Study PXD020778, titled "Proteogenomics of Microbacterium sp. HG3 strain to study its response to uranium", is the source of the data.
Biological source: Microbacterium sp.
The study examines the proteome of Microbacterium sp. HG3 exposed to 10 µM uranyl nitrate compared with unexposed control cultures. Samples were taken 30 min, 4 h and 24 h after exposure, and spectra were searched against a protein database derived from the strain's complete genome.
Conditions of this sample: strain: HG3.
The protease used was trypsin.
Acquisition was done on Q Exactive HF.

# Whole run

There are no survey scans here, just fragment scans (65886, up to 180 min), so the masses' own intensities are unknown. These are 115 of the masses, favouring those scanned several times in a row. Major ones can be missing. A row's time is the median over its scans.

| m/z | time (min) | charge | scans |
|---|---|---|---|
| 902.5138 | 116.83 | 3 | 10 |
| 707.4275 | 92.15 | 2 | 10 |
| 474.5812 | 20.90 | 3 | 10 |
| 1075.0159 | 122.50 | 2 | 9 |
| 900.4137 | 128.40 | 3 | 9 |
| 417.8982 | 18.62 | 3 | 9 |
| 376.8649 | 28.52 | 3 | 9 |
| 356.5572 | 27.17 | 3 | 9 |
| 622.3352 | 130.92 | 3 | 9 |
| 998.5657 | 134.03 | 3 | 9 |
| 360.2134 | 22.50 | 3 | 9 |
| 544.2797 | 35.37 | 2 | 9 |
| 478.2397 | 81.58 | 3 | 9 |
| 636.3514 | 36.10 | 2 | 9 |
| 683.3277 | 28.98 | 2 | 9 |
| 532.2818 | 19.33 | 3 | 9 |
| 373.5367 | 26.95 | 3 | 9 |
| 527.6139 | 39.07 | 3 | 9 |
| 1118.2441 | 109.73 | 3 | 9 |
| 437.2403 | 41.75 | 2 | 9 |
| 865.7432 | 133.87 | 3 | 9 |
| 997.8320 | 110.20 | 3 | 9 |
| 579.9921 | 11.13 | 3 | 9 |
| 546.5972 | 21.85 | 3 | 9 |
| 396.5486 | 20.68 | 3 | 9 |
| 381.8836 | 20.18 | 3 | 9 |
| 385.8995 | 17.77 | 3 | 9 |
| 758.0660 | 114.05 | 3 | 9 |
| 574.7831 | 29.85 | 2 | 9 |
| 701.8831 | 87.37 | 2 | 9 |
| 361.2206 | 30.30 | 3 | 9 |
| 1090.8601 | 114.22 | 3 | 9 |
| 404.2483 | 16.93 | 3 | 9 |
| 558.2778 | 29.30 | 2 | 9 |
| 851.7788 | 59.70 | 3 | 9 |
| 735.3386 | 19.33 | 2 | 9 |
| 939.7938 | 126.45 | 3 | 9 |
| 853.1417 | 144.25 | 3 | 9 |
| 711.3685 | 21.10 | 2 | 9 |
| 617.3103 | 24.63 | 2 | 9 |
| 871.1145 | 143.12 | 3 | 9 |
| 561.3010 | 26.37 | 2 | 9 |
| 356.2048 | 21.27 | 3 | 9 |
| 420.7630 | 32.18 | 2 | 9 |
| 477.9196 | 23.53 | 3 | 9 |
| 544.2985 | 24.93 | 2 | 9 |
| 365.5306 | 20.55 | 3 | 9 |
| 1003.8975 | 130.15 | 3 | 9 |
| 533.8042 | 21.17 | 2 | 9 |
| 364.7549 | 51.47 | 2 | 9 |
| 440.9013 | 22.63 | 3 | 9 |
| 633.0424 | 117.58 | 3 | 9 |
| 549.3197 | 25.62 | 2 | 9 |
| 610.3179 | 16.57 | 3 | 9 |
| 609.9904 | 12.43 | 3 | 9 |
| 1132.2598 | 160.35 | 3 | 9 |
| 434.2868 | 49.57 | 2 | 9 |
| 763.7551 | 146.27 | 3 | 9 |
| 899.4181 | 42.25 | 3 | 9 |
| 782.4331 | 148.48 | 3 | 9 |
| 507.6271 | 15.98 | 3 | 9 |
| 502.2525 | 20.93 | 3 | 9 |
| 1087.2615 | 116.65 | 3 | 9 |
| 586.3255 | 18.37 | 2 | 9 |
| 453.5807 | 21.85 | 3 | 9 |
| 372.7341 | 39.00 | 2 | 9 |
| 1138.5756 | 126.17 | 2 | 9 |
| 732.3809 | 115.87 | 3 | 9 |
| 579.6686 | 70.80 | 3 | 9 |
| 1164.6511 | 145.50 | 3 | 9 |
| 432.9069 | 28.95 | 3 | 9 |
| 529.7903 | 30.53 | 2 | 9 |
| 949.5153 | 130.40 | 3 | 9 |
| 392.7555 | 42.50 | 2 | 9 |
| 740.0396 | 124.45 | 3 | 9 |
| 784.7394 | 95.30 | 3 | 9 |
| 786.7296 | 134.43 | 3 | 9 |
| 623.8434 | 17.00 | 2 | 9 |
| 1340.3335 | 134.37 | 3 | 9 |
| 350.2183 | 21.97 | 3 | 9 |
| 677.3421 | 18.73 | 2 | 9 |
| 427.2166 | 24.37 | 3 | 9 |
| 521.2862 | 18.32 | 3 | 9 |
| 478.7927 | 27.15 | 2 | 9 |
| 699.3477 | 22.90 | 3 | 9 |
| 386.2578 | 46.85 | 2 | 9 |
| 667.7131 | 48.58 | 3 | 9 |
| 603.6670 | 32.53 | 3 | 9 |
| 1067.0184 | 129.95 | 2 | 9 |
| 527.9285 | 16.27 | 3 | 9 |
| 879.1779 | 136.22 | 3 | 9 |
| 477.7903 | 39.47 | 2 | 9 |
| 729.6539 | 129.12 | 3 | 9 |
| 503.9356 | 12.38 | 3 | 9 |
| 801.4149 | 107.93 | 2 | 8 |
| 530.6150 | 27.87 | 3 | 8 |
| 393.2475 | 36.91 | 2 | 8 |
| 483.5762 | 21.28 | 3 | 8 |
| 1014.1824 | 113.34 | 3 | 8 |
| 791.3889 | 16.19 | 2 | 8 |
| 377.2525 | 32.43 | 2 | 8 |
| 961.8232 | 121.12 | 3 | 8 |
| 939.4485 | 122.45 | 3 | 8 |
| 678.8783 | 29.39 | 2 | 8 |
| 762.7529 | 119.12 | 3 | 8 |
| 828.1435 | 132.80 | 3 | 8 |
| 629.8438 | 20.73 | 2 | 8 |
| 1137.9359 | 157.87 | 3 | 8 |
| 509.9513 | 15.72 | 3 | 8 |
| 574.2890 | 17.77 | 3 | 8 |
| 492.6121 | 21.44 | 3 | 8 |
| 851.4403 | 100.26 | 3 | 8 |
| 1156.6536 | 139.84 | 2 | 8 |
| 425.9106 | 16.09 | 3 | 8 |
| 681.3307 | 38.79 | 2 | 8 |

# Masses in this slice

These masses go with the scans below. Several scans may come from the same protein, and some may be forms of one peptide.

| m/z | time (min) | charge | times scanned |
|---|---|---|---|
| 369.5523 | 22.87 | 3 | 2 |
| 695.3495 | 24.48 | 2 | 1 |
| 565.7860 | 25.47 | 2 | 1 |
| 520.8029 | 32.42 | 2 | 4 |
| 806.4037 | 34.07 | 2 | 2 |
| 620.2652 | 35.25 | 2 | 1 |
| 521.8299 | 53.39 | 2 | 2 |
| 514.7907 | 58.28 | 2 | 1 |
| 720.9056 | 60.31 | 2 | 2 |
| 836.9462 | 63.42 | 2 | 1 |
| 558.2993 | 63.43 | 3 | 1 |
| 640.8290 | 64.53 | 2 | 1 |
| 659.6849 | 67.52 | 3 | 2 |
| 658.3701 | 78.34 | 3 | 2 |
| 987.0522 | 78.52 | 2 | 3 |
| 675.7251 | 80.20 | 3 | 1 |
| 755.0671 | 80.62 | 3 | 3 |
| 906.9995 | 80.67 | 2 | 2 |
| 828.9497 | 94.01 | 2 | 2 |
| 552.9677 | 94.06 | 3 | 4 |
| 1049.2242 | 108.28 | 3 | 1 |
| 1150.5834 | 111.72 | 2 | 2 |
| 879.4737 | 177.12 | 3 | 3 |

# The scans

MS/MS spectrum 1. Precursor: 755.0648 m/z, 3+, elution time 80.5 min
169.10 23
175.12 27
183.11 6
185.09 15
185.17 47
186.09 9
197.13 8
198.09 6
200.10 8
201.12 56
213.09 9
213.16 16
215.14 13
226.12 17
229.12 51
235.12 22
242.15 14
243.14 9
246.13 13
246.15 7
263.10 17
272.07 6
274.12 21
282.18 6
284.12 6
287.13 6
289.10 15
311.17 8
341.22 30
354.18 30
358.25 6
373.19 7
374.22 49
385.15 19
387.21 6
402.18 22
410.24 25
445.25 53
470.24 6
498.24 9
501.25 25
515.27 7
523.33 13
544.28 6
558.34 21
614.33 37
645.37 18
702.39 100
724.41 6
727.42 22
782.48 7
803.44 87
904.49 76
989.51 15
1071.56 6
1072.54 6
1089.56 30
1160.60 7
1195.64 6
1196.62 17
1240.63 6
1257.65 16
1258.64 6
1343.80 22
First choice: no confident match

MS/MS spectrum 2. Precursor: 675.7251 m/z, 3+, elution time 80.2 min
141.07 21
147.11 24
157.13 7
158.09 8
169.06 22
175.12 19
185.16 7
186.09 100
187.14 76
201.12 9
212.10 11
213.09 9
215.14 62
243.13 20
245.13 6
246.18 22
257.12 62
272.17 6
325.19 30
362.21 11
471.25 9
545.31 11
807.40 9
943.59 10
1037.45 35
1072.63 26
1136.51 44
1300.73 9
First choice: ANALLELDIEGKSQLALVK
Estimated probability: 90%
Explained peaks: b2 = 186.09 | internal-LE-CO = 215.14 | b3 = 257.12 | y10 = 1072.63 | y1 = 147.11 | y2 = 246.18 | b2-NH3 = 169.06 | internal-LE = 243.13 | y9 = 943.59 | a2 = 158.09

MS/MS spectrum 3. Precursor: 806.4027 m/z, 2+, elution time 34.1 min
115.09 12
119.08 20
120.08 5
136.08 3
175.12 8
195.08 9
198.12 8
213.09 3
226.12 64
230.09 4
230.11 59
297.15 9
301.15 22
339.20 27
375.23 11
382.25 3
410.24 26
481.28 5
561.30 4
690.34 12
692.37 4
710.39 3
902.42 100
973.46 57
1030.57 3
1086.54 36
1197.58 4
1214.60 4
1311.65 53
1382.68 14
First choice: unknown

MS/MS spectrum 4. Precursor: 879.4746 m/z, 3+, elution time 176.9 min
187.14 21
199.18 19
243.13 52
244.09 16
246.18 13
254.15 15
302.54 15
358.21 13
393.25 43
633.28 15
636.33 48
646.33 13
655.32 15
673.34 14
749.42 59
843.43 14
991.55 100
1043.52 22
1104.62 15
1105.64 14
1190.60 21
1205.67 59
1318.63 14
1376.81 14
First choice: LSTEELLEQFAGLTLIELNEFVK
Estimated probability: 99%
Protein: 50S ribosomal protein L7/L12 (rplL, A0ACD4B4M9, Microbacterium maritypicum)
Explained peaks: y8 = 991.55 | y10 = 1205.67 | y6 = 749.42 | internal-EL = 243.13 | y5 = 636.33 | y3 = 393.25 | b9 = 1043.52 | b10 = 1190.60 | internal-NE = 244.09 | b6-H2O = 655.32 | y9 = 1104.62 | b12 = 1318.63 | b6 = 673.34 | y2 = 246.18

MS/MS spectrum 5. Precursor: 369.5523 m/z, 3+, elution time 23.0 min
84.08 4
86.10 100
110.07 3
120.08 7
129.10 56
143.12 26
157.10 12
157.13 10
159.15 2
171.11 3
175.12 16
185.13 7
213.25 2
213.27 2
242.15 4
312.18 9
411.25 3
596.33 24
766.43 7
First choice: GVIAGIGQVHR
Estimated probability: 99%
Explained peaks: imm L/I = 86.10 | a2 = 129.10 | internal-GI-CO = 143.12 | y5 = 596.33 | y1 = 175.12 | b2 = 157.10 | internal-IA-CO = 157.13 | y2 = 312.18 | y7 = 766.43 | internal-IA = 185.13 | internal-IAG = 242.15 | internal-GI = 171.11 | y3 = 411.25 | imm H = 110.07

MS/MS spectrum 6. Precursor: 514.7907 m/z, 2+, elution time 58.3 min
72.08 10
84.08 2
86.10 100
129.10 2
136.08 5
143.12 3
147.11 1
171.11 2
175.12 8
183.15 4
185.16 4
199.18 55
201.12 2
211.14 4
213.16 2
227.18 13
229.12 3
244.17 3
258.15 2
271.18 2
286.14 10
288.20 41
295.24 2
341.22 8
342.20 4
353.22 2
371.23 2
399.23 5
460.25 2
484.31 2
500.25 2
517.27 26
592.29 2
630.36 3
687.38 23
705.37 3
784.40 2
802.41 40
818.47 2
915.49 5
First choice: LLDGIGGDLR
Estimated probability: 99%
Protein: Cold shock domain-containing protein (NMQ05_13510, A0ACD4B3U5, Microbacterium maritypicum)
Explained peaks: imm L/I = 86.10 | a2 = 199.18 | y2 = 288.20 | y8 = 802.41 | y5 = 517.27 | y7 = 687.38 | b2 = 227.18 | internal-LDG = 286.14 | y1 = 175.12 | y9 = 915.49 | b4 = 399.23 | b3 = 342.20 | y6 = 630.36 | internal-LD = 229.12 | internal-GI-CO = 143.12 | y2-NH3 = 271.18 | y4 = 460.25 | a4 = 371.23 | y5-NH3 = 500.25 | internal-LD-CO = 201.12 | y8-H2O = 784.40 | internal-GI = 171.11

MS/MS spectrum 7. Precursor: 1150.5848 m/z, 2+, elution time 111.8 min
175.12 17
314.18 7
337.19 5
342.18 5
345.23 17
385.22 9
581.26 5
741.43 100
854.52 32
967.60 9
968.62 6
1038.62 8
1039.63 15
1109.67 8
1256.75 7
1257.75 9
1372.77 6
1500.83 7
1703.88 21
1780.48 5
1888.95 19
First choice: GGGGLAGQSDEDFAALLPALDAVR
Estimated probability: 90%
Explained peaks: y7 = 741.43 | y8 = 854.52 | y1 = 175.12 | y3 = 345.23 | y12 13C = 1257.75 | y9 = 967.60 | y10 = 1038.62 | y11 = 1109.67 | a5 = 314.18 | y14 = 1500.83 | y12 = 1256.75 | b8-NH3 = 581.26 | b5 = 342.18

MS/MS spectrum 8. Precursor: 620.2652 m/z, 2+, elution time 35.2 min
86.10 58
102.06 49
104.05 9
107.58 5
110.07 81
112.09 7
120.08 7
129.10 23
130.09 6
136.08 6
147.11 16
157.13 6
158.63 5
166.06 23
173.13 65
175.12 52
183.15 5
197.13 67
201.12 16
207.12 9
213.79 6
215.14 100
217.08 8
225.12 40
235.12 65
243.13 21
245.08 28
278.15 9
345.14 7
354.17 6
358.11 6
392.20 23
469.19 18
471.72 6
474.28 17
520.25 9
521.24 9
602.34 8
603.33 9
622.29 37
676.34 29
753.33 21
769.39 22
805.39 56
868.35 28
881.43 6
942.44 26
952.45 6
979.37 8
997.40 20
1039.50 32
First choice: ELEDMTENMK
Estimated probability: 99%
Protein: Sugar porter family MFS transporter (NMQ05_18200, A0ACD4B5Z5, Microbacterium maritypicum)
Explained peaks: a2 = 215.14 | imm L/I = 86.10 | a1 = 102.06 | b2-H2O = 225.12 | y5 = 622.29 | y7 = 868.35 | y1-H2O = 129.10 | y3 = 392.20 | b2 = 243.13 | y6 = 753.33 | y8 = 997.40 | b4-H2O = 469.19 | y1 = 147.11 | imm M = 104.05 | y2 = 278.15 | y4 = 521.24 | internal-TEN = 345.14 | b3-H2O = 354.17 | y1-NH3 = 130.09
Looks chimeric with: SLPHESDWIR (2+, m/z 620.31): y1 = 175.12 | b2 = 201.12 | y3 = 474.28 | y5 = 676.34 | y6 = 805.39 | y7 = 942.44

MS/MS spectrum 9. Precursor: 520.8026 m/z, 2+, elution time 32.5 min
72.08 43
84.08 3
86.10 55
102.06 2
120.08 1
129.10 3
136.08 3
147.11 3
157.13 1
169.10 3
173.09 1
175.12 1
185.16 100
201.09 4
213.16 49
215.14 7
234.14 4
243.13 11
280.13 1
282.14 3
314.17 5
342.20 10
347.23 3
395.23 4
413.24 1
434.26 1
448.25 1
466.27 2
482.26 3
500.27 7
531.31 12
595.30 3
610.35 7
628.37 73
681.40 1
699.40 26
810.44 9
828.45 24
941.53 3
First choice: VLEAPPSLSK
Estimated probability: 99%
Protein: Cold shock domain-containing protein (NMQ05_13510, A0ACD4B3U5, Microbacterium maritypicum)
Explained peaks: a2 = 185.16 | y6 = 628.37 | imm L/I = 86.10 | b2 = 213.16 | imm V = 72.08 | y7 = 699.40 | y8 = 828.45 | y5 = 531.31 | internal-LE = 243.13 | b3 = 342.20 | y8-H2O = 810.44 | y6-H2O = 610.35 | internal-LE-CO = 215.14 | internal-LEA = 314.17 | internal-EA = 201.09 | b4-H2O = 395.23 | y2 = 234.14 | y1-H2O = 129.10 | internal-PPS = 282.14 | internal-PPSLS = 482.26 | y9 = 941.53 | internal-AP = 169.10 | y3 = 347.23 | imm K-NH3 = 84.08 | y1 = 147.11 | imm E = 102.06 | internal-EA-CO = 173.09 | y4 = 434.26 | b4 = 413.24

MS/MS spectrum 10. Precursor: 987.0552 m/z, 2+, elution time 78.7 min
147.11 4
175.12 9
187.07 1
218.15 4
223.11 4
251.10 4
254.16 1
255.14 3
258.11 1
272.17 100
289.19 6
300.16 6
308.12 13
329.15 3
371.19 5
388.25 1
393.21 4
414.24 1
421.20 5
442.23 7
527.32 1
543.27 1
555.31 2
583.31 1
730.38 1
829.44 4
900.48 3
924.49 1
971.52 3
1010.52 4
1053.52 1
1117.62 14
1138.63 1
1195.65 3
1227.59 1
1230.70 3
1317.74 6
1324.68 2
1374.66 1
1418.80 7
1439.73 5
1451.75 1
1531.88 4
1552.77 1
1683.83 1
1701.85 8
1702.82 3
First choice: GEIAALTSLPKDELFVAAK
Estimated probability: 99%
Explained peaks: y10 = 1117.62 | y13 = 1418.80 | b5 = 442.23 | y3 = 289.19 | b3 = 300.16 | y12 = 1317.74 | b4 = 371.19 | y14 = 1531.88 | y1 = 147.11 | y2 = 218.15 | y11 = 1230.70 | b6 = 555.31 | b2 = 187.07 | internal-PKDELF = 730.38 | a6 = 527.32 | internal-PKDEL = 583.31 | y4 = 388.25 | a5 = 414.24
Looks chimeric with: SYGLIDEGKYTFLVDPR (2+, m/z 987.01): y1 = 175.12 | b2 = 251.10 | y2 = 272.17 | b3 = 308.12 | y9 = 1138.63 | y10 = 1195.65 | b11 = 1227.59 | y11 = 1324.68 | b12 = 1374.66 | b15 = 1701.85

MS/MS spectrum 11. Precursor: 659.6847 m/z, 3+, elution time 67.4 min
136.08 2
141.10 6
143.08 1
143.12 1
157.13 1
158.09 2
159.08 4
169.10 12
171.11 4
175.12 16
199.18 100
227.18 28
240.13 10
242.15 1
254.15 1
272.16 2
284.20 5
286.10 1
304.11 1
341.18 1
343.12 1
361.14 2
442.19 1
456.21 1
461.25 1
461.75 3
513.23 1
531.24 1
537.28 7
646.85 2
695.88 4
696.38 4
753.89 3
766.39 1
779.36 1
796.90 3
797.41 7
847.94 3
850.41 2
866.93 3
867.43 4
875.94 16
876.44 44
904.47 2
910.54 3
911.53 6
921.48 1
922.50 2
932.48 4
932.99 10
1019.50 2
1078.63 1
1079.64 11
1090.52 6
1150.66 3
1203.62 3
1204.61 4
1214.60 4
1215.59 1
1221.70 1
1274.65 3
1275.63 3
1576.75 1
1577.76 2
First choice: ILGTSDVALADRVEQYAR
Estimated probability: 90%
Explained peaks: a2 = 199.18 | b2 = 227.18 | y1 = 175.12 | y16^2 = 875.94 | y4 = 537.28 | y9-NH3 = 1090.52 | b3 = 284.20 | y17^2 = 932.48 | internal-GT = 159.08 | y10-NH3 13C = 1204.61 | y12^2 13C = 696.38 | internal-LG = 171.11 | y12^2 = 695.88 | y16-NH3^2 = 867.43 | y14^2 = 796.90 | y10-NH3 = 1203.62 | y16-H2O^2 = 866.93 | y11-NH3 = 1274.65 | y1-NH3 = 158.09 | imm Y = 136.08 | internal-LGT = 272.16 | internal-GTSD = 361.14 | y7 = 921.48 | internal-TSD = 304.11 | internal-LGT-H2O = 254.15 | internal-LG-CO = 143.12 | y7^2 = 461.25 | internal-TSD-H2O = 286.10

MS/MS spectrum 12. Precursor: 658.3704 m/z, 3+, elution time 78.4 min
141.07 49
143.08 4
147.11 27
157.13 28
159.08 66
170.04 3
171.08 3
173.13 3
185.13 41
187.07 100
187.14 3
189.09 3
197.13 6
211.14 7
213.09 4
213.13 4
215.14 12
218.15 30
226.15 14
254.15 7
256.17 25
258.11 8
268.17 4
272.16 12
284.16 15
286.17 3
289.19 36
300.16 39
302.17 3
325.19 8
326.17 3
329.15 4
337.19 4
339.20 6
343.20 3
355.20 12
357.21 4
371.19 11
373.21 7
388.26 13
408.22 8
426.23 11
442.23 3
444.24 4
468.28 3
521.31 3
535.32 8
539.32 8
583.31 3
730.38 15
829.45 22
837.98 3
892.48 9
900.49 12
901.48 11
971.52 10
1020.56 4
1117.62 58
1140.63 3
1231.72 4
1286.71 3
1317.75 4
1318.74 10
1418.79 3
The same neutral mass as scan 10, in a different charge state and at about the same time. Recurring here: that scan's b5, y1, y2, y3, y4, y10, y12 and y13.
First choice: GEIAALTSLPKDELFVAAK
Estimated probability: 99%
Explained peaks: b2 = 187.07 | a2 = 159.08 | y10 = 1117.62 | internal-IA = 185.13 | b3 = 300.16 | y3 = 289.19 | y2 = 218.15 | internal-IA-CO = 157.13 | y1 = 147.11 | internal-IAA = 256.17 | internal-PKDELF = 730.38 | internal-LTS-H2O = 284.16 | internal-PK = 226.15 | y4 = 388.26 | a3 = 272.16 | internal-LT = 215.14 | b4 = 371.19 | y8 = 892.48 | y5 = 535.32 | internal-LP = 211.14 | internal-ALTS = 373.21 | internal-LT-H2O = 197.13 | y12 = 1317.75 | y9 = 1020.56 | internal-AALT = 357.21 | y5^2 = 268.17 | internal-AA = 143.08 | internal-LTS = 302.17 | b5 = 442.23 | internal-ALT = 286.17 | internal-PKDEL = 583.31 | internal-TS-H2O = 171.08 | y13 = 1418.79 | internal-TS = 189.09 | a4 = 343.20 | internal-LT-CO = 187.14

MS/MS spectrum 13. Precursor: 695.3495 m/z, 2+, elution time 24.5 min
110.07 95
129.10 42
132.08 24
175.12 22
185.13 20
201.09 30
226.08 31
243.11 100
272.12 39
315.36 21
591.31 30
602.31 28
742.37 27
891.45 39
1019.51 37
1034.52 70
First choice: EAAVQNSVSLESR
Estimated probability: 99%
Explained peaks: y8 = 891.45 | b3 = 272.12 | y9 = 1019.51 | b2 = 201.09 | y5 = 591.31 | y1 = 175.12

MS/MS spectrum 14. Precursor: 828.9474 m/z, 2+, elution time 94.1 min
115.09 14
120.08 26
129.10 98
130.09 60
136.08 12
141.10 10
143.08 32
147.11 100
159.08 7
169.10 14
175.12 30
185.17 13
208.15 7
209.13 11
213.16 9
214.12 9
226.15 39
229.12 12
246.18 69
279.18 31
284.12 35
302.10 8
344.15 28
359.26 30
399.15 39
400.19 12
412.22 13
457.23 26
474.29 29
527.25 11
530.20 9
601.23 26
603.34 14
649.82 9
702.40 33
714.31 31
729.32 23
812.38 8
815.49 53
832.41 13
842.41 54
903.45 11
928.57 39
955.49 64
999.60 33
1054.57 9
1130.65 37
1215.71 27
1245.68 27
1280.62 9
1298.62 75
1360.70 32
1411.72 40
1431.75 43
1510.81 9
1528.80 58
First choice: KPADDMAIIVEDLVK
Estimated probability: 99%
Protein: Cold shock domain-containing protein (NMQ05_13510, A0ACD4B3U5, Microbacterium maritypicum)
Explained peaks: y1 = 147.11 | y1-H2O = 129.10 | b12 = 1298.62 | y2 = 246.18 | b9 = 955.49 | y1-NH3 = 130.09 | y14 = 1528.80 | b8 = 842.41 | y7 = 815.49 | y13 = 1431.75 | b13 = 1411.72 | b2 = 226.15 | y8 = 928.57 | internal-PADD = 399.15 | y10 = 1130.65 | internal-PAD = 284.12 | y6 = 702.40 | y9 = 999.60 | y12 = 1360.70 | b3-H2O = 279.18 | y3 = 359.26 | y4 = 474.29 | internal-VED = 344.15 | y11 = 1245.68 | internal-PADDMA = 601.23 | internal-IVED = 457.23 | b7 = 729.32 | internal-PA = 169.10 | y5 = 603.34 | b4 = 412.22 | internal-IV-CO = 185.17 | internal-VE = 229.12 | b2-NH3 = 209.13 | b5 = 527.25 | internal-PA-CO = 141.10 | internal-IV = 213.16 | b12-H2O = 1280.62 | internal-PADDM = 530.20 | b14 = 1510.81 | b10 = 1054.57 | b12^2 = 649.82 | internal-ADD = 302.10 | b2-H2O = 208.15

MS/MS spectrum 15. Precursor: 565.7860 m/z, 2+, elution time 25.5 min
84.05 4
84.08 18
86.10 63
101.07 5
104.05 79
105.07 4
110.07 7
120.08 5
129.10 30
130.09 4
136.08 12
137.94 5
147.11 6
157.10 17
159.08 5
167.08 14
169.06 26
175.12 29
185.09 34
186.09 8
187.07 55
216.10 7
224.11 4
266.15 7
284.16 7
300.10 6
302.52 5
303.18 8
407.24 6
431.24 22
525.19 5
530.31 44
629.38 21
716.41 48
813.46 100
First choice: EGMPSVVQQR
Estimated probability: 99%
Explained peaks: y7 = 813.46 | imm M = 104.05 | b2 = 187.07 | y6 = 716.41 | y4 = 530.31 | internal-PS = 185.09 | y1 = 175.12 | b2-H2O = 169.06 | y3 = 431.24 | y5 = 629.38 | internal-PS-CO = 157.10 | internal-PS-H2O = 167.08 | y2 = 303.18 | internal-PSV-H2O = 266.15 | internal-PSV = 284.16 | b3-H2O = 300.10 | y7^2 = 407.24 | a2 = 159.08 | imm Q = 101.07 | imm E-H2O = 84.05

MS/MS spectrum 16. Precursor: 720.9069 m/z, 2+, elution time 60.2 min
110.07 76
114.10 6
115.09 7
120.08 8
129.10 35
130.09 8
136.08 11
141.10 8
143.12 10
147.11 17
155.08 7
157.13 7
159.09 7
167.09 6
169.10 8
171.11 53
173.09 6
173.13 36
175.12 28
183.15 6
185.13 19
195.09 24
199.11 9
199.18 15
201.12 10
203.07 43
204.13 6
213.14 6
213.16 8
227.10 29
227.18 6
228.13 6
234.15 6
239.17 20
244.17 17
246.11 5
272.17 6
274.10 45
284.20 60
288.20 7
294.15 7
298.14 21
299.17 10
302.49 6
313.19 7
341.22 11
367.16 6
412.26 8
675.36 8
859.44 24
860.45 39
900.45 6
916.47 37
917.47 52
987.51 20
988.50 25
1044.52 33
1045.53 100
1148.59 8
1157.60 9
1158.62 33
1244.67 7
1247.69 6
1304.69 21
First choice: VAIIGAGPSGMAQLR
Estimated probability: 99%
Protein: Trimethylamine monooxygenase (PWF71_00465, A0AAJ5VBF2, Microbacterium maritypicum)
Explained peaks: b3 = 284.20 | b2 = 171.11 | y9 = 916.47 | y11 = 1044.52 | y1 = 175.12 | y8 = 859.44 | y10 = 987.51 | a2 = 143.12 | internal-IGAG = 299.17 | y12 = 1157.60 | y6 = 675.36 | y2 = 288.20 | internal-AQL = 313.19

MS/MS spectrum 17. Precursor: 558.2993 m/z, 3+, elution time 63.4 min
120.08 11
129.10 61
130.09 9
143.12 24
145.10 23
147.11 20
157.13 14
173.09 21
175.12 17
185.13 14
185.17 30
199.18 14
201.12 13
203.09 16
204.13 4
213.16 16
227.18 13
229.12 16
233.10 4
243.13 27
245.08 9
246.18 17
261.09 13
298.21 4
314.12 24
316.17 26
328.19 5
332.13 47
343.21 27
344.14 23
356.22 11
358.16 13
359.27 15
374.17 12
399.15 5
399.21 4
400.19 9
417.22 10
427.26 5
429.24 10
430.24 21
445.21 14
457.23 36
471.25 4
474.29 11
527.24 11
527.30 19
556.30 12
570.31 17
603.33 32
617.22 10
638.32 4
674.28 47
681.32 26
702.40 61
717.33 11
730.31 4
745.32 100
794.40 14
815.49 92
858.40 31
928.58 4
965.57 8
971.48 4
Relative to scan 14, the neutral mass is about 16.00 Da heavier. Recurring here: scan 14's y1, y2, y3, y4, y5, y6, y7 and y8. Moved by the same mass: scan 14's b7 to 745.32, b8 to 858.40, b9 to 971.48.
First choice: KPADDM(ox)AIIVEDLVK
Estimated probability: 99%
Protein: Cold shock domain-containing protein (NMQ05_13510, A0ACD4B3U5, Microbacterium maritypicum)
Explained peaks: b7 = 745.32 | y7 = 815.49 | y1-H2O = 129.10 | y6 = 702.40 | b6 = 674.28 | internal-IVED = 457.23 | y5 = 603.33 | b8 = 858.40 | b7-CH4SO = 681.32 | internal-VED = 344.14 | y1 = 147.11 | y2 = 246.18 | y3 = 359.27 | b8-CH4SO = 794.40 | internal-EDL = 358.16 | a7 = 717.33 | b5 = 527.24 | y4 = 474.29 | internal-PADDM(ox)A = 617.22 | y1-NH3 = 130.09 | internal-PADD = 399.15 | internal-DLV = 328.19 | internal-AII = 298.21 | y8 = 928.58 | b9 = 971.48

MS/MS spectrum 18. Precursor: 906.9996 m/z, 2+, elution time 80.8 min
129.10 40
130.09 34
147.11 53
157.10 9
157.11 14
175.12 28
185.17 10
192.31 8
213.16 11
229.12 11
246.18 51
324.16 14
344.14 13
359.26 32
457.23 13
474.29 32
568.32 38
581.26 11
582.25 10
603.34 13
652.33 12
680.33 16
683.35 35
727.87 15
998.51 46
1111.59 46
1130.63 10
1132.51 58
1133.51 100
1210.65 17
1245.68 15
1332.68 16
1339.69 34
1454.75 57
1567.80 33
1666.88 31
Compared with scan 14, this peptide measures about 156.10 Da heavier. Shared peaks include scan 14's y1, y2, y3, y4, y5, y10 and y11. Moved by the same mass: that scan's b4 to 568.32 (b5 here), b5 to 683.35 (b6 here), b8 to 998.51 (b9 here), b9 to 1111.59 (b10 here), b10 to 1210.65 (b11 here).
First choice: RKPADDMAIIVEDLVK
Estimated probability: 99%
Protein: Cold shock domain-containing protein (NMQ05_13510, A0ACD4B3U5, Microbacterium maritypicum)
Explained peaks: b13 = 1454.75 | y1 = 147.11 | y2 = 246.18 | b10 = 1111.59 | b9 = 998.51 | y1-H2O = 129.10 | b5 = 568.32 | b6 = 683.35 | y1-NH3 = 130.09 | b12 = 1339.69 | b14 = 1567.80 | y3 = 359.26 | y4 = 474.29 | b15 = 1666.88 | b11 = 1210.65 | y11 = 1245.68 | b13^2 = 727.87 | y5 = 603.34 | internal-VED = 344.14 | internal-IVED = 457.23 | internal-IV = 213.16 | internal-VE = 229.12 | y10 = 1130.63 | internal-IV-CO = 185.17

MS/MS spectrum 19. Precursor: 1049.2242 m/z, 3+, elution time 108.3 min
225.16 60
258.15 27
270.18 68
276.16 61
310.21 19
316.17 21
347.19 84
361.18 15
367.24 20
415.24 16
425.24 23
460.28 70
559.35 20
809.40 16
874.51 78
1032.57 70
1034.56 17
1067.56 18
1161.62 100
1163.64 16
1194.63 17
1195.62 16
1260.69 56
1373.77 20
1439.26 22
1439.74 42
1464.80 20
First choice: GLVPVLDDLDRAAQHGDLVEGTPFAVIAEK
Estimated probability: 90%
Explained peaks: y11 = 1161.62 | y3 = 347.19 | y8 = 874.51 | y4 = 460.28 | y10 = 1032.57 | b3 = 270.18 | y2 = 276.16 | y12 = 1260.69 | y2-H2O = 258.15 | internal-PVLD = 425.24 | internal-PFA = 316.17 | b4 = 367.24 | y5 = 559.35 | y13 = 1373.77 | internal-LVP = 310.21

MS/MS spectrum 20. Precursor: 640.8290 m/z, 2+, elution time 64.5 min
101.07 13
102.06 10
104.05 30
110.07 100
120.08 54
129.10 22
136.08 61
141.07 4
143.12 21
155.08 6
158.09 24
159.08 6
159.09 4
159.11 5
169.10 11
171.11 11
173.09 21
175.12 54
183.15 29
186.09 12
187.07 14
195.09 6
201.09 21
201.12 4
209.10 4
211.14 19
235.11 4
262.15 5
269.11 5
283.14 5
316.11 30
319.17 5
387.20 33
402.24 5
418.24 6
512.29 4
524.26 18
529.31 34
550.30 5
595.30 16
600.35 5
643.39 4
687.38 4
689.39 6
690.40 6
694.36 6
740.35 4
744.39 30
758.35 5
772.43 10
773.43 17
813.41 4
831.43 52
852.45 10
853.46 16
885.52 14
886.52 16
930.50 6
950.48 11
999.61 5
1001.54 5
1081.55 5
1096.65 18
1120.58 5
First choice: AEDLYSALGVSR
Estimated probability: 99%
Protein: Molecular chaperone DnaJ (MLI01_08060, A0A4Y4B2B9, Microbacterium maritypicum)
Explained peaks: imm Y = 136.08 | y1 = 175.12 | b3 = 316.11 | y1-NH3 = 158.09 | a2 = 173.09 | b2 = 201.09 | y8 = 852.45 | imm E = 102.06 | y4 = 418.24 | y7 = 689.39 | y2 = 262.15

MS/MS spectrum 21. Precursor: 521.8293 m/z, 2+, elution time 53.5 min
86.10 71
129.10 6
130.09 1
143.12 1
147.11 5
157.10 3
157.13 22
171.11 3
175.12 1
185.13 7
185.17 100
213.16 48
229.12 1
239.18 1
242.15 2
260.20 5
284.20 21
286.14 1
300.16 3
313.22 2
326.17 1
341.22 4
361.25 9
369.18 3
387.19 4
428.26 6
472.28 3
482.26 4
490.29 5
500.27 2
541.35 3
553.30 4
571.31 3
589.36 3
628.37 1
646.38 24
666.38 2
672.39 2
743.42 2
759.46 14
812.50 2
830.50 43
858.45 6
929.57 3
First choice: LVALGVETIK
Estimated probability: 99%
Explained peaks: a2 = 185.17 | imm L/I = 86.10 | b2 = 213.16 | y8 = 830.50 | y6 = 646.38 | b3 = 284.20 | y7 = 759.46 | y3 = 361.25 | y1-H2O = 129.10 | y4 = 490.29 | y1 = 147.11 | y2 = 260.20 | internal-GVET = 387.19 | internal-VALG = 341.22 | y9 = 929.57 | y4-H2O = 472.28 | internal-VA = 171.11 | internal-GV = 157.10 | y5 = 589.36 | internal-ALG = 242.15 | internal-VA-CO = 143.12 | y1-NH3 = 130.09 | internal-GVE = 286.14 | y6-H2O = 628.37 | internal-VE = 229.12
Looks chimeric with: AIDAMIPVGR (2+, m/z 521.79): y1 = 175.12 | b2 = 185.13 | b3 = 300.16 | y4 = 428.26 | y5 = 541.35 | y7 = 743.42 | y8 = 858.45

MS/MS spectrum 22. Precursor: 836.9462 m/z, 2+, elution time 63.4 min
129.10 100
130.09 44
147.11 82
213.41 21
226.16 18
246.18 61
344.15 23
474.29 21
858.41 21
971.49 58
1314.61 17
Same neutral mass as scan 17, in a different charge state and at about the same time. Shared peaks include scan 17's b8, b9, y1, y2 and y4.
First choice: KPADDM(ox)AIIVEDLVK
Estimated probability: 99%
Protein: Cold shock domain-containing protein (NMQ05_13510, A0ACD4B3U5, Microbacterium maritypicum)
Explained peaks: y1-H2O = 129.10 | y1 = 147.11 | y2 = 246.18 | b9 = 971.49 | y1-NH3 = 130.09 | internal-VED = 344.15 | y4 = 474.29 | b8 = 858.41 | b2 = 226.16 | b12 = 1314.61

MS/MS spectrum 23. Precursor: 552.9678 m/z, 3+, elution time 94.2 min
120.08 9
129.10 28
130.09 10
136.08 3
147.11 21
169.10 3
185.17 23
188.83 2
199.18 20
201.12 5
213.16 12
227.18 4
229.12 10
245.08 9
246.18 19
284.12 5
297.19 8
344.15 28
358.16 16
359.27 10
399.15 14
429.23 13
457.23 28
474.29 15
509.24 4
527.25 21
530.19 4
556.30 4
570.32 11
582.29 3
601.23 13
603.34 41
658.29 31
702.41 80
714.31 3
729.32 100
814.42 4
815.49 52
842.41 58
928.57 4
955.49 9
Same neutral mass as scan 14, in a different charge state and at about the same time. Shared peaks include scan 14's y1, y2, y3, y4, y5, y6, y7 and y8.
First choice: KPADDMAIIVEDLVK
Estimated probability: 99%
Protein: Cold shock domain-containing protein (NMQ05_13510, A0ACD4B3U5, Microbacterium maritypicum)
Explained peaks: b7 = 729.32 | y6 = 702.41 | b8 = 842.41 | y7 = 815.49 | y5 = 603.34 | b6 = 658.29 | internal-IVED = 457.23 | internal-VED = 344.15 | y1-H2O = 129.10 | internal-IV-CO = 185.17 | y1 = 147.11 | b5 = 527.25 | internal-II-CO = 199.18 | y2 = 246.18 | internal-EDL = 358.16 | y4 = 474.29 | internal-PADD = 399.15 | internal-PADDMA = 601.23 | internal-IV = 213.16 | y1-NH3 = 130.09 | internal-VE = 229.12 | y3 = 359.27 | internal-ED = 245.08 | b9 = 955.49 | b3 = 297.19 | internal-VE-CO = 201.12 | internal-PAD = 284.12 | y8 = 928.57 | internal-PADDM = 530.19 | internal-II = 227.18 | b5-H2O = 509.24 | internal-PA = 169.10

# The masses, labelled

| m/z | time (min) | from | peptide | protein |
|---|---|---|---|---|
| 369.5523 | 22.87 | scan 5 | GVIAGIGQVHR | - |
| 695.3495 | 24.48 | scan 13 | EAAVQNSVSLESR | - |
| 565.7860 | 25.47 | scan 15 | EGMPSVVQQR | - |
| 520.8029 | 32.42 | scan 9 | VLEAPPSLSK | Cold shock domain-containing protein (A0ACD4B3U5) |
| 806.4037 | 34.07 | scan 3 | unassigned | - |
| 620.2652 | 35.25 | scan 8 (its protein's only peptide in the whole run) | ELEDMTENMK | Sugar porter family MFS transporter (A0ACD4B5Z5) (rests on one peptide) |
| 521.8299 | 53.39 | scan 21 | LVALGVETIK | - |
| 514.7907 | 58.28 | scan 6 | LLDGIGGDLR | Cold shock domain-containing protein (A0ACD4B3U5) |
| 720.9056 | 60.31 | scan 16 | VAIIGAGPSGMAQLR | Trimethylamine monooxygenase (A0AAJ5VBF2) |
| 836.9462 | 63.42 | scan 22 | KPADDM(ox)AIIVEDLVK | Cold shock domain-containing protein (A0ACD4B3U5) |
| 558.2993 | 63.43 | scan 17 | KPADDM(ox)AIIVEDLVK | Cold shock domain-containing protein (A0ACD4B3U5) |
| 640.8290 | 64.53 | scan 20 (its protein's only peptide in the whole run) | AEDLYSALGVSR | Molecular chaperone DnaJ (A0A4Y4B2B9) (rests on one peptide) |
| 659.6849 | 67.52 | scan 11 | ILGTSDVALADRVEQYAR | - |
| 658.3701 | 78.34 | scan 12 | GEIAALTSLPKDELFVAAK | - |
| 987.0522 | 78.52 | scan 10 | GEIAALTSLPKDELFVAAK | - |
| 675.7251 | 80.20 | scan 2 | ANALLELDIEGKSQLALVK | - |
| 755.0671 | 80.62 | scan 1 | unassigned | - |
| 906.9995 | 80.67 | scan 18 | RKPADDMAIIVEDLVK | Cold shock domain-containing protein (A0ACD4B3U5) |
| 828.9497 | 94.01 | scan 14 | KPADDMAIIVEDLVK | Cold shock domain-containing protein (A0ACD4B3U5) |
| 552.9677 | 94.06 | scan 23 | KPADDMAIIVEDLVK | Cold shock domain-containing protein (A0ACD4B3U5) |
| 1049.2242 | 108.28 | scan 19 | GLVPVLDDLDRAAQHGDLVEGTPFAVIAEK | - |
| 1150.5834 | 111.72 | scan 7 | GGGGLAGQSDEDFAALLPALDAVR | - |
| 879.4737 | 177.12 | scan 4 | LSTEELLEQFAGLTLIELNEFVK | rplL |

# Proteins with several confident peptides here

- Scans 6, 9, 14, 17, 18, 22 and 23: 4 peptides of Cold shock domain-containing protein (NMQ05_13510, A0ACD4B3U5, Microbacterium maritypicum). These scans cover residues 63-72 and 75-100 of its 126 residues.